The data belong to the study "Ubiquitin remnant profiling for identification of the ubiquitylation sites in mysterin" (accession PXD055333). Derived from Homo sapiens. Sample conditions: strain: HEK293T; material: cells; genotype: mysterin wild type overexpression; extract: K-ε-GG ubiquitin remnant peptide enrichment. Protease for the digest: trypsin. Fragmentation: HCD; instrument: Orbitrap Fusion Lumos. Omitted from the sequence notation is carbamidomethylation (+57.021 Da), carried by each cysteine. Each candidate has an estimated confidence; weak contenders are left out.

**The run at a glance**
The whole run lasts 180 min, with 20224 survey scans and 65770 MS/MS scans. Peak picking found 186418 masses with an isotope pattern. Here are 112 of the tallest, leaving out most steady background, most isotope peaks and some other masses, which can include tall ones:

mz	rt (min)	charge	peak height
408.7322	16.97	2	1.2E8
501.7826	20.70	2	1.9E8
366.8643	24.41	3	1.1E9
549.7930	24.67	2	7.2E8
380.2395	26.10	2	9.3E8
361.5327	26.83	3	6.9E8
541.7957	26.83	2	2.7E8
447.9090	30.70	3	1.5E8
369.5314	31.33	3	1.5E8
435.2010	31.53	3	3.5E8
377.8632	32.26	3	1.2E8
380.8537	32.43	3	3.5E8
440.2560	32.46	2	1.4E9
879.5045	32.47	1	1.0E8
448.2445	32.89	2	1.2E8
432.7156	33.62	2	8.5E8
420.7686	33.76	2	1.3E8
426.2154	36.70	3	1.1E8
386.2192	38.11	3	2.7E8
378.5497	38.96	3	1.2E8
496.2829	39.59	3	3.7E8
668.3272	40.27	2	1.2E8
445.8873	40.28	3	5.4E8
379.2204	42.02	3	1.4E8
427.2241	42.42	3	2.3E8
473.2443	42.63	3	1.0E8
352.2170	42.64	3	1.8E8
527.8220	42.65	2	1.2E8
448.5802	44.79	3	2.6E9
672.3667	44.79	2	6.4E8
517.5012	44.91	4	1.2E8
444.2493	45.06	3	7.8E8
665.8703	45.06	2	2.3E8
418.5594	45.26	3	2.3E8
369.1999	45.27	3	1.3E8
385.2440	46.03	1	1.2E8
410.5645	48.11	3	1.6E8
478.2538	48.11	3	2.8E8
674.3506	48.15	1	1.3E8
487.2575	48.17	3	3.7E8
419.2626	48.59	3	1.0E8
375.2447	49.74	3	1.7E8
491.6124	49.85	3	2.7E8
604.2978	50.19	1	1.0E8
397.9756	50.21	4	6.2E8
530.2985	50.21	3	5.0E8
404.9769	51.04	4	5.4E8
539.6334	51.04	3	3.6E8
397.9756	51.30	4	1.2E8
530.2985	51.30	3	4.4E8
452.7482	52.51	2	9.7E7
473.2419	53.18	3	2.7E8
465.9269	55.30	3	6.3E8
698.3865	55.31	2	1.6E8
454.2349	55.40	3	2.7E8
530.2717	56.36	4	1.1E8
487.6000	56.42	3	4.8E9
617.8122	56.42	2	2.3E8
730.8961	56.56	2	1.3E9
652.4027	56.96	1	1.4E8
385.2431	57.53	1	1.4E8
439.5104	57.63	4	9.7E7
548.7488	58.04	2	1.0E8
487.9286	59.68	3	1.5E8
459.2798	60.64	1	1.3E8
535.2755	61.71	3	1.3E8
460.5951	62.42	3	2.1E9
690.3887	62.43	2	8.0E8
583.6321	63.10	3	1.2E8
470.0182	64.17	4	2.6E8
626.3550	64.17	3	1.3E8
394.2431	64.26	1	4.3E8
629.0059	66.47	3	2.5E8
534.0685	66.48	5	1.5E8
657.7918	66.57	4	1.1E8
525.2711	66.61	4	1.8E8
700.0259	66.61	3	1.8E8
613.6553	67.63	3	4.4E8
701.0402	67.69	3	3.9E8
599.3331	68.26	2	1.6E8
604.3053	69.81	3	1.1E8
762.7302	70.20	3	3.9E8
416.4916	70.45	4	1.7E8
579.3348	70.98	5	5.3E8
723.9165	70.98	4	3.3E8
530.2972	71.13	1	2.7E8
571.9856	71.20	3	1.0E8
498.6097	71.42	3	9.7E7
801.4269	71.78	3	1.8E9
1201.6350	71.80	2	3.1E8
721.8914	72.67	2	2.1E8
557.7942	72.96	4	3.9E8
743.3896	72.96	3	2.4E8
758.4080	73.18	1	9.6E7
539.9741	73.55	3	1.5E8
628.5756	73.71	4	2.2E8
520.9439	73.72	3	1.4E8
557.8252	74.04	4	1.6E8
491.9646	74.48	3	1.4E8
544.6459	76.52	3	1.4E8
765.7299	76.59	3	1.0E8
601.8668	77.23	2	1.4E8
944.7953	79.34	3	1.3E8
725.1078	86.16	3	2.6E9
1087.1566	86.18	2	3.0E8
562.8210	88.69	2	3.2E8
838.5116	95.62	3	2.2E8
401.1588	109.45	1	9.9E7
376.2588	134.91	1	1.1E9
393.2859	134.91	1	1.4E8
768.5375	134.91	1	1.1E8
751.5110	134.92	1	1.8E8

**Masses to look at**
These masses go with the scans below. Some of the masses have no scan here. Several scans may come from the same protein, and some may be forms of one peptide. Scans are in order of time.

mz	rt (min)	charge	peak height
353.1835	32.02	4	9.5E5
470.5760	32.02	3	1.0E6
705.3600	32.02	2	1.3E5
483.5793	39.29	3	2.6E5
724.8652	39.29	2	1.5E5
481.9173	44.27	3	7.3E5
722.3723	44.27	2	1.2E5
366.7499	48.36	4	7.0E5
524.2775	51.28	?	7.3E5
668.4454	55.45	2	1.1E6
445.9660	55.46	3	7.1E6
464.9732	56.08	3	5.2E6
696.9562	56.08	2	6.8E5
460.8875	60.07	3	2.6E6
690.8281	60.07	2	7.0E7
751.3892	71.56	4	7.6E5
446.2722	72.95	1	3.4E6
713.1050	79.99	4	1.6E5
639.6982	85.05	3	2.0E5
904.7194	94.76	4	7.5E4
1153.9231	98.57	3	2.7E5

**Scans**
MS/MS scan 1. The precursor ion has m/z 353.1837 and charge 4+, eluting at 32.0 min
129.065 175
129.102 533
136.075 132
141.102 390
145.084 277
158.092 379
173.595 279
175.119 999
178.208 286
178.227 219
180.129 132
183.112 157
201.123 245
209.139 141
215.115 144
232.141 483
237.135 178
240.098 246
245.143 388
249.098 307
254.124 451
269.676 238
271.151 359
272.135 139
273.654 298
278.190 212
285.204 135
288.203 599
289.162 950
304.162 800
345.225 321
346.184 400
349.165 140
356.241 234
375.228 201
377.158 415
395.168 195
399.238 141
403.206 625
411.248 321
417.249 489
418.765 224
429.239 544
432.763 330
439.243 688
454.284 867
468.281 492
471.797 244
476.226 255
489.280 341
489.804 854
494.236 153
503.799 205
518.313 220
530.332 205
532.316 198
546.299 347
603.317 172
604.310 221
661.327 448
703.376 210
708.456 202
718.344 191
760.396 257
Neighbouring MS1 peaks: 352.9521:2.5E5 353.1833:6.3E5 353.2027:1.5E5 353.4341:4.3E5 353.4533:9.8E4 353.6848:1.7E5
Annotated peaks:
  175.119 y1 +R
  304.162 y2 +E
  546.299 y3 +K[GG]
  273.654 y3++
  603.317 y4 +G
  718.344 y5 +D
  494.236 b4
  158.092 y1-NH3
  476.226 b4-H2O
  201.123 a2
Peptide call: VEQHVVDGK[GG]ER
Est. probability: 99%
From: RNA-splicing ligase RtcB homolog (RTCB, Q9Y3I0)

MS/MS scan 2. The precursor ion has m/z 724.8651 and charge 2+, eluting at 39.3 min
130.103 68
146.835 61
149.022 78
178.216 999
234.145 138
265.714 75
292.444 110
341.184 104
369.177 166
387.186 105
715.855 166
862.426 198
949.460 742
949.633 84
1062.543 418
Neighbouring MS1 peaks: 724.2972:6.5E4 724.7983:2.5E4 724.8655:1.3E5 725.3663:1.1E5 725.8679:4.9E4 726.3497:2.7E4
Annotated peaks:
  234.145 y2 +SK
  862.426 y6
  949.460 y7 +S
  1062.543 y8 +L
  387.186 b4
  369.177 b4-H2O
  715.855 parent-H2O++
Peptide call: EGSLLSK[GG]QEESK
Est. probability: 90%
From: DNA fragmentation factor subunit alpha (DFFA, O00273)

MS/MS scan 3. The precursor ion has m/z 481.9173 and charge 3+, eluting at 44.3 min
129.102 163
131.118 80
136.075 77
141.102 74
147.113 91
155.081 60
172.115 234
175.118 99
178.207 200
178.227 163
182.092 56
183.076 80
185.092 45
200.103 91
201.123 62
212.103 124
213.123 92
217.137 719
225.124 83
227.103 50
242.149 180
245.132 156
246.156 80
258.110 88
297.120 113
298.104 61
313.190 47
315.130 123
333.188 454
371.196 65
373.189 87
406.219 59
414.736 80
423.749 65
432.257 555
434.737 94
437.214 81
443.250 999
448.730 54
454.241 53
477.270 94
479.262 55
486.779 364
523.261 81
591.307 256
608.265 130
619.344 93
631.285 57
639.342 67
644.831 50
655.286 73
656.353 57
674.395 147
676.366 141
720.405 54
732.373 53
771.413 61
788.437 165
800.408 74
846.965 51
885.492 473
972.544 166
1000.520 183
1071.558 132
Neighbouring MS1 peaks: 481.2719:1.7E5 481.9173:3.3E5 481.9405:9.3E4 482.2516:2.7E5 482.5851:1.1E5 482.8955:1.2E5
Annotated peaks:
  175.118 y1 +R
  246.156 y2 +A
  333.188 y3 +S
  432.257 y4 +V
  674.395 y5 +K[GG]
  788.437 y6 +N
  885.492 y7 +P
  443.250 y7++
  1000.520 y8 +D
  1071.558 y9 +A
  245.132 b2 +ML
  373.189 b3 +Q
  771.413 y6-NH3
  434.737 y7-NH3++
  591.307 y10-H2O++
  217.137 a2
  200.103 int QA
  212.103 int PN
  242.149 int LQ
  313.190 int LQA
  315.130 int QAD
  454.241 int PNK[GG]
Peptide call: MLQADPNK[GG]VSAR
Est. probability: 99%
From: RNA-splicing ligase RtcB homolog (RTCB, Q9Y3I0)

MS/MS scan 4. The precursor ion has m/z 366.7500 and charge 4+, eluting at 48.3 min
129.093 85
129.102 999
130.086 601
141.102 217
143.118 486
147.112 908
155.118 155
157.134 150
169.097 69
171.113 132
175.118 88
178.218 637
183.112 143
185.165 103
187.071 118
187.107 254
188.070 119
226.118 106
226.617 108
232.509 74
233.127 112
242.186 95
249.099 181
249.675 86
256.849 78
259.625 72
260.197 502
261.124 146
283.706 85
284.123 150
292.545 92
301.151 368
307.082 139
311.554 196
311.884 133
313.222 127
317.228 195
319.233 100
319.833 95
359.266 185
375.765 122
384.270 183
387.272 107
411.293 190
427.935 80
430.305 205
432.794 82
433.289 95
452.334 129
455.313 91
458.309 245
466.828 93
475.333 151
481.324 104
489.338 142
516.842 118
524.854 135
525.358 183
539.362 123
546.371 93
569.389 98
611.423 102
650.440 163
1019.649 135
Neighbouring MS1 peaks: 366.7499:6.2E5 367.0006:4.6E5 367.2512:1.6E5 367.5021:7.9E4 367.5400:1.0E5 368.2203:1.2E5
Annotated peaks:
  147.112 y1 +K
  260.197 y2 +I
  359.266 y3 +V
  430.305 y4 +A
  455.313 y8++
  384.270 y10+++ +IK
  611.423 y11++ +A
  129.102 y1-H2O
  130.086 y1-NH3
  242.186 y2-H2O
  650.440 b5-H2O
  313.222 int AIK
Peptide call: K[GG]AIKLRPIAVIK
Est. probability: 65%
Competing matches: KAIK[GG]LRPIAVIK (35%)
Too few site-determining ions to place the modification firmly.
From: RNA-splicing ligase RtcB homolog (RTCB, Q9Y3I0)

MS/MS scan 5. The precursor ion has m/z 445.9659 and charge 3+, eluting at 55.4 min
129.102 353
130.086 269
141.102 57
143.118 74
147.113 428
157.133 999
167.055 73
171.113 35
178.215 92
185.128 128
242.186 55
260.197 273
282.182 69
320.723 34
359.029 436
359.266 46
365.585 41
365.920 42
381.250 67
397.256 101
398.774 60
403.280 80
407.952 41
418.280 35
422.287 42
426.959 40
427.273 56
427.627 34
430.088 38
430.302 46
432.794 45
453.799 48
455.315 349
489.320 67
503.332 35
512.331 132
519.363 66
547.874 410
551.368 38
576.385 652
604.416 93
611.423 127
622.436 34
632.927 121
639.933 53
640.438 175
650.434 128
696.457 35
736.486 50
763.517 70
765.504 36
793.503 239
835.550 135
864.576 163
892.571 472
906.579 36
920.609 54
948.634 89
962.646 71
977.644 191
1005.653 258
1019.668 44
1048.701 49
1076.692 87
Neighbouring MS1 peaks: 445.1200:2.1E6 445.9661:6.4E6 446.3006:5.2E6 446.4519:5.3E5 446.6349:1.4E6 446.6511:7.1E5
Annotated peaks:
  147.113 y1 +K
  260.197 y2 +I
  359.266 y3 +V
  430.302 y4 +A
  640.438 y6 +PI
  320.723 y6++
  398.774 y7++ +R
  455.315 y8++ +L
  576.385 y9++ +K[GG]
  632.927 y10++ +I
  422.287 y10+++
  185.128 b2 +AI
  696.457 b5 +K[GG]LR
  793.503 b6 +P
  397.256 b6++
  453.799 b7++ +I
  489.320 b8++ +A
  1076.692 b9 +V
  129.102 y1-H2O
  130.086 y1-NH3
  242.186 y2-H2O
  157.133 a2
  765.504 a6
  1048.701 a9
  143.118 int AV-CO
  171.113 int AV
  282.182 int PIA
  381.250 int PIAV
  512.331 int K[GG]LR
Peptide call: AIK[GG]LRPIAVIK
Est. probability: 99%
From: RNA-splicing ligase RtcB homolog (RTCB, Q9Y3I0)

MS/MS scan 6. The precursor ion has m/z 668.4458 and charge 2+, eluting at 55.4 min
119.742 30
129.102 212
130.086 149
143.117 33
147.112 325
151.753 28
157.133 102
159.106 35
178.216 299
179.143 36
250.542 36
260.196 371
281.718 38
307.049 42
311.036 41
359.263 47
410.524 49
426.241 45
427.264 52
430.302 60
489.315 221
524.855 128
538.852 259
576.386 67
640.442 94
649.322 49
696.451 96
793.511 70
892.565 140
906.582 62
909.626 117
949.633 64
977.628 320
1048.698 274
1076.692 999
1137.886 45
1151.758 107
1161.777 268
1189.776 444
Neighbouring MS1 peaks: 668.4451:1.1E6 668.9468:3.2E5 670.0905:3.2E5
Same neutral mass as scan 5, in a different charge state and at about the same time. The peaks in common include that scan's b8++, b9, y1, y2, y3, y4, y6 and y9++.
Annotated peaks:
  147.112 y1 +K
  260.196 y2 +I
  359.263 y3 +V
  430.302 y4 +A
  640.442 y6 +PI
  909.626 y8 +LR
  1151.758 y9 +K[GG]
  576.386 y9++
  427.264 b3 +AIK[GG]
  696.451 b5 +LR
  793.511 b6 +P
  906.582 b7 +I
  977.628 b8 +A
  489.315 b8++
  1076.692 b9 +V
  538.852 b9++
  1189.776 b10 +I
  129.102 y1-H2O
  130.086 y1-NH3
  157.133 a2
  949.633 a8
  1048.698 a9
  1161.777 a10
Peptide call: AIK[GG]LRPIAVIK
Est. probability: 99%
From: RNA-splicing ligase RtcB homolog (RTCB, Q9Y3I0)

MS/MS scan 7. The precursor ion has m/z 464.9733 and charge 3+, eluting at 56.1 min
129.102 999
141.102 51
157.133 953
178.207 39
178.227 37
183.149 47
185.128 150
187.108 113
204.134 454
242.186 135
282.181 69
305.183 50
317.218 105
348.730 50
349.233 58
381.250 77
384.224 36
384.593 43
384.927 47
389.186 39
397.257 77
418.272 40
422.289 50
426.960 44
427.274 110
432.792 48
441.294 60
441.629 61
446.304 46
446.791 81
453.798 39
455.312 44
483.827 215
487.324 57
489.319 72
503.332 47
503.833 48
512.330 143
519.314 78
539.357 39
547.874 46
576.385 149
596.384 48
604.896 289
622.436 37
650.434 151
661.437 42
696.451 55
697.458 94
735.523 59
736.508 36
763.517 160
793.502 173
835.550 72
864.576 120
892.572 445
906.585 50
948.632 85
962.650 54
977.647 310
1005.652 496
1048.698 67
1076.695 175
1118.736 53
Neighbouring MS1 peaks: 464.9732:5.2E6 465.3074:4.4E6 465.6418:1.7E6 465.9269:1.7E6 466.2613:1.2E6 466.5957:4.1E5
Compared with scan 6, this peptide measures about 57.02 Da heavier. The peaks in common include scan 6's b5, b6, b7, b8++ and b9. Moved by the same mass, divided by the ion's charge: scan 6's y1 to 204.134 (y2 here), y2 to 317.218 (y3 here), y4 to 487.324 (y5 here), y6 to 697.458 (y7 here), y9++ to 604.896 (y10++ here).
Annotated peaks:
  204.134 y2 +KG
  317.218 y3 +I
  487.324 y5 +AV
  697.458 y7 +PI
  349.233 y7++
  483.827 y9++ +LR
  604.896 y10++ +K[GG]
  661.437 y11++ +I
  441.294 y11+++
  185.128 b2 +AI
  696.451 b5 +K[GG]LR
  348.730 b5++
  793.502 b6 +P
  397.257 b6++
  906.585 b7 +I
  453.798 b7++
  489.319 b8++ +A
  1076.695 b9 +V
  187.108 y2-NH3
  596.384 y10-NH3++
  650.434 b11-H2O++
  157.133 a2
  1048.698 a9
  242.186 int IK
  282.181 int PIA
  381.250 int PIAV
  512.330 int K[GG]LR
  441.629 y11+++ 13C
Peptide call: AIK[GG]LRPIAVIKG
Est. probability: 99%
From: RNA-splicing ligase RtcB homolog (RTCB, Q9Y3I0)

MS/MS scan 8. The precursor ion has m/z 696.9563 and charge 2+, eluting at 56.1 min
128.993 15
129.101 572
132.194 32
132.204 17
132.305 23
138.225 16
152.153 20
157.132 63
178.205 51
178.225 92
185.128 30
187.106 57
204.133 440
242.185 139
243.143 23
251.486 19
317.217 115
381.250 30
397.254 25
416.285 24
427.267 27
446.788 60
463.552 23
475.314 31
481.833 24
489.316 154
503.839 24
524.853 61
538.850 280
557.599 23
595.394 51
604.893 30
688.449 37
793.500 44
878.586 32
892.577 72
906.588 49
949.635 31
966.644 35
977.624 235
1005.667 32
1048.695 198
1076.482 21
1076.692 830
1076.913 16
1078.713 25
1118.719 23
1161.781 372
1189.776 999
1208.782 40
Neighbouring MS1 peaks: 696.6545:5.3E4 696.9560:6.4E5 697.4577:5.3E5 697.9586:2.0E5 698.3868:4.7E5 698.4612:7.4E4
The same neutral mass as scan 7, in a different charge state and at about the same time. Recurring here: that scan's b6, b6++, b7, b8++, b9, y2, y3 and y10++.
Annotated peaks:
  204.133 y2 +KG
  317.217 y3 +I
  416.285 y4 +V
  966.644 y9
  1208.782 y10 +K[GG]
  604.893 y10++
  185.128 b2 +AI
  427.267 b3 +K[GG]
  793.500 b6 +LRP
  397.254 b6++
  906.588 b7 +I
  977.624 b8 +A
  489.316 b8++
  1076.692 b9 +V
  538.850 b9++
  1189.776 b10 +I
  595.394 b10++
  187.106 y2-NH3
  475.314 y9-NH3++
  157.132 a2
  878.586 a7
  949.635 a8
  1048.695 a9
  1161.781 a10
  242.185 int IK
  381.250 int PIAV
Peptide call: AIK[GG]LRPIAVIKG
Est. probability: 99%
From: RNA-splicing ligase RtcB homolog (RTCB, Q9Y3I0)

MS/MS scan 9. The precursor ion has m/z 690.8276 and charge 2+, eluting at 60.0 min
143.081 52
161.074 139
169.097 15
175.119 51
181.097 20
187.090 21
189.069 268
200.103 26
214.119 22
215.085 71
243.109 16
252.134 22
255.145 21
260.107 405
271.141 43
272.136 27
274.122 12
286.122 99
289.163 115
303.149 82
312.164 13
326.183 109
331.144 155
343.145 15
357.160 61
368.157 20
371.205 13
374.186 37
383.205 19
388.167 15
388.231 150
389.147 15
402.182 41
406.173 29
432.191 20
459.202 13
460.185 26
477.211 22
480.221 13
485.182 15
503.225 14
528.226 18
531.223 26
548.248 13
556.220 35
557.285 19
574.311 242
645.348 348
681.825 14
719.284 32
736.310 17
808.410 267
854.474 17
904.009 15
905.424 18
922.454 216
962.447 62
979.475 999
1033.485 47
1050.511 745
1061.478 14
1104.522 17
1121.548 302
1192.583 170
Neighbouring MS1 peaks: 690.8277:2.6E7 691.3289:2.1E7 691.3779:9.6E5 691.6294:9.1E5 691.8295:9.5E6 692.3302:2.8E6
Annotated peaks:
  175.119 y1 +R
  289.163 y2 +N
  388.231 y3 +V
  574.311 y4 +W
  645.348 y5 +A
  808.410 y6 +Y
  922.454 y7 +N
  979.475 y8 +G
  1050.511 y9 +A
  1121.548 y10 +A
  1192.583 y11 +A
  189.069 b2 +GM
  260.107 b3 +A
  331.144 b4 +A
  402.182 b5 +A
  459.202 b6 +G
  736.310 b8 +NY
  272.136 y2-NH3
  371.205 y3-NH3
  557.285 y4-NH3
  905.424 y7-NH3
  962.447 y8-NH3
  1033.485 y9-NH3
  1104.522 y10-NH3
  556.220 b7-NH3
  719.284 b8-NH3
  161.074 a2
  303.149 a4
  374.186 a5
  681.825 parent-H2O++
  143.081 int AA
  200.103 int AAG
  214.119 int VN
  243.109 int AGN
  271.141 int AAAG
  274.122 int MAA
  406.173 int AGNY
Peptide call: GMAAAGNYAWVNR
Est. probability: 99%
From: RNA-splicing ligase RtcB homolog (RTCB, Q9Y3I0)

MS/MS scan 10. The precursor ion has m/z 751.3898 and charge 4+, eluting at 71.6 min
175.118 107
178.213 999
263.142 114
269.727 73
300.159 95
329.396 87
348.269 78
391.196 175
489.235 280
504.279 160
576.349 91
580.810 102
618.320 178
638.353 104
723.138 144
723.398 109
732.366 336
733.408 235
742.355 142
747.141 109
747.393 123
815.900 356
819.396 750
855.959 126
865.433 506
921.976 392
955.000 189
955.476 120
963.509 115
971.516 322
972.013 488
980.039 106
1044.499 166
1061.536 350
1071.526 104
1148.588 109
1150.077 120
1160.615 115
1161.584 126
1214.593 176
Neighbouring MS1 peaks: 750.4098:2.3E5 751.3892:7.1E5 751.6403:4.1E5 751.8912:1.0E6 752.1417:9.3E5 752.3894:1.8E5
Annotated peaks:
  175.118 y1 +R
  391.196 y3 +TD
  504.279 y4 +L
  618.320 y5 +N
  732.366 y6 +N
  819.396 y7 +S
  1061.536 y8 +K[GG]
  1160.615 y9 +V
  580.810 y9++
  955.000 y16++
  1150.077 y20++
  1214.593 y21++ +E
  963.509 b9
  815.900 b15++
  865.433 b16++ +V
  921.976 b17++ +L
  971.516 b18++ +V
  1044.499 y8-NH3
  747.141 parent-NH3++++
  300.159 int AVE
  747.393 parent-NH3++++ 13C
  972.013 b18++ 13C
Peptide call: KIYAVEASTMAQHAEVLVK[GG]SNNLTDR
Est. probability: 99%
From: Histone-arginine methyltransferase CARM1 (CARM1, Q86X55)

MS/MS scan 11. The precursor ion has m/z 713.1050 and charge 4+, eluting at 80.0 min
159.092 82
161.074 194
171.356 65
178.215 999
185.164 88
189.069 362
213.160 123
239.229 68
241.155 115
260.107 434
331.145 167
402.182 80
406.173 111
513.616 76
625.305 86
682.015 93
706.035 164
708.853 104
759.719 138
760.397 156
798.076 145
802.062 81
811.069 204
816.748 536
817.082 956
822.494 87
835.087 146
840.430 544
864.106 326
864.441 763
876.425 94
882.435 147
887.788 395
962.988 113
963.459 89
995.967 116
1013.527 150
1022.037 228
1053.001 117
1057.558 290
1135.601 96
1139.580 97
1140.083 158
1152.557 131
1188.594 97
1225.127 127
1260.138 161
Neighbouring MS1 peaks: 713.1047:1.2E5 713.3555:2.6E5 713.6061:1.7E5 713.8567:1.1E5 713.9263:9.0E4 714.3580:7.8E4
Relative to scan 9, this peptide measures about 1468.75 Da heavier. Recurring here: scan 9's b2, b3, b4 and b5.
Annotated peaks:
  1022.037 y17++
  1057.558 y18++ +A
  759.719 y19+++ +Y
  816.748 y21+++ +GN
  1260.138 y22++ +A
  840.430 y22+++
  864.106 y23+++ +A
  887.788 y24+++ +A
  189.069 b2 +GM
  260.107 b3 +A
  331.145 b4 +A
  402.182 b5 +A
  1013.527 y17-NH3++
  161.074 a2
  708.853 parent-NH3++++
  406.173 int AGNY
  159.092 W immonium
  817.082 y21+++ 13C
  864.441 y23+++ 13C
Peptide call: GMAAAGNYAWVNRSSMTFLTRQAFAK
Est. probability: 90%
From: RNA-splicing ligase RtcB homolog (RTCB, Q9Y3I0)

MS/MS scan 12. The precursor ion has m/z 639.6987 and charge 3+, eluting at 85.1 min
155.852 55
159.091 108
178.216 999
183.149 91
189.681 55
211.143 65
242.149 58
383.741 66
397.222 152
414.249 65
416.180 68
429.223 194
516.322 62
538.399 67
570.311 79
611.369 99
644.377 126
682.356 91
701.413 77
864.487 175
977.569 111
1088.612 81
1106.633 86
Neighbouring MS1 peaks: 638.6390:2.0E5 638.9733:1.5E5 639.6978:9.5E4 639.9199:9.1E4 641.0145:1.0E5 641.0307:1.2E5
Annotated peaks:
  701.413 y6
  864.487 y7 +Y
  977.569 y8 +L
  1088.612 y9-NH3
  682.356 b5-NH3
Peptide call: QSK[GG]QLLQLYLQALEK
Est. probability: 60%
From: DNA fragmentation factor subunit alpha (DFFA, O00273), if the peptide is right

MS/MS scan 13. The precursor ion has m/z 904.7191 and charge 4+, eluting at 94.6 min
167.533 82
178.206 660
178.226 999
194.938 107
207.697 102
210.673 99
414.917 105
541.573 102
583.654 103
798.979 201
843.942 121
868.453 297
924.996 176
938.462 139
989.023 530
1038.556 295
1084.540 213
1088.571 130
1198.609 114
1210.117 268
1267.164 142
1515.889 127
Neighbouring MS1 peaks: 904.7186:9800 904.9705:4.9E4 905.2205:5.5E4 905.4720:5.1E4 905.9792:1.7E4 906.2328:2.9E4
Annotated peaks:
  1084.540 y8
  868.453 b17++
  924.996 b18++ +I
  989.023 b19++ +Q
  1038.556 b20++ +V
  1210.117 b23++ +VDE
Peptide call: RGLPQLGTLGAGNHYAEIQVVDEIFNEYAAK[GG]K
Est. probability: 50%
Competing matches: RGLPQLGTLGAGNHYAEIQVVDEIFNEYAAKK[GG] (5%)
Too few site-determining ions to place the modification firmly.
From: RNA-splicing ligase RtcB homolog (RTCB, Q9Y3I0), if the peptide is right

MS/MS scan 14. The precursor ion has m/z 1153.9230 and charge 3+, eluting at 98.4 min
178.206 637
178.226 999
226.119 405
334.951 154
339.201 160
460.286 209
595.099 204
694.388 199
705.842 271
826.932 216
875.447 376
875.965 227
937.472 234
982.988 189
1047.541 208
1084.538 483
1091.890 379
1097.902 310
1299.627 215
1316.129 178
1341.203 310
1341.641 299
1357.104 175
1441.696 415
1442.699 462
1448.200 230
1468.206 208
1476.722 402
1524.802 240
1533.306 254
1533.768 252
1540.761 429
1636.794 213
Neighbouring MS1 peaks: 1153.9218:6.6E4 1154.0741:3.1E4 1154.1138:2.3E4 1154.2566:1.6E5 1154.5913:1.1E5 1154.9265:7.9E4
Annotated peaks:
  460.286 y3 +AK[GG]K
  694.388 y5 +YA
  937.472 y7 +NE
  1084.538 y8 +F
  1441.696 y11 +DEI
  1540.761 y12 +V
  875.447 y14-H2O++
  339.201 int LPQ
  1442.699 y11 13C
Peptide call: GLPQLGTLGAGNHYAEIQVVDEIFNEYAAK[GG]K
Est. probability: 50%
Competing matches: GLPQLGTLGAGNHYAEIQVVDEIFNEYAAKK[GG] (5%)
Too few site-determining ions to place the modification firmly.
From: RNA-splicing ligase RtcB homolog (RTCB, Q9Y3I0), if the peptide is right

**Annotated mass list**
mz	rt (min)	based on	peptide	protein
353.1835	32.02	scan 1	VEQHVVDGK[GG]ER	RTCB
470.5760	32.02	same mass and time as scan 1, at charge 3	VEQHVVDGK[GG]ER	RTCB
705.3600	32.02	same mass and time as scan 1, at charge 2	VEQHVVDGK[GG]ER	RTCB
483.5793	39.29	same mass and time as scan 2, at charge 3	EGSLLSK[GG]QEESK	DFFA
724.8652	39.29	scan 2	EGSLLSK[GG]QEESK	DFFA
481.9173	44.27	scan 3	MLQADPNK[GG]VSAR	RTCB
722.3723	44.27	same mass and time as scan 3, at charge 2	MLQADPNK[GG]VSAR	RTCB
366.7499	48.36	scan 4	K[GG]AIKLRPIAVIK (site uncertain)	RTCB
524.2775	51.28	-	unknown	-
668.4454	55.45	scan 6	AIK[GG]LRPIAVIK	RTCB
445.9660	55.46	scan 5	AIK[GG]LRPIAVIK	RTCB
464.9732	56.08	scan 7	AIK[GG]LRPIAVIKG	RTCB
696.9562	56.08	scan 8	AIK[GG]LRPIAVIKG	RTCB
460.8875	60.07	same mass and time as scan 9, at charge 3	GMAAAGNYAWVNR	RTCB
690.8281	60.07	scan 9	GMAAAGNYAWVNR	RTCB
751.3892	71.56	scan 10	KIYAVEASTMAQHAEVLVK[GG]SNNLTDR	CARM1
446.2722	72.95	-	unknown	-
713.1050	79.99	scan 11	GMAAAGNYAWVNRSSMTFLTRQAFAK	RTCB
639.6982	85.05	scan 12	QSK[GG]QLLQLYLQALEK (uncertain)	DFFA, if the peptide is right
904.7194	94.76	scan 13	RGLPQLGTLGAGNHYAEIQVVDEIFNEYAAK[GG]K (uncertain)	RTCB, if the peptide is right
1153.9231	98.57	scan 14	GLPQLGTLGAGNHYAEIQVVDEIFNEYAAK[GG]K (uncertain)	RTCB, if the peptide is right

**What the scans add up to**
- Scans 1, 3, 4, 5, 6, 7, 8, 9 and 11: 7 peptides of RNA-splicing ligase RtcB homolog (RTCB, Q9Y3I0). These scans cover residues 199-210, 309-334, 358-368 and 493-505 of its 505 residues. Scans 13 and 14 may belong here too.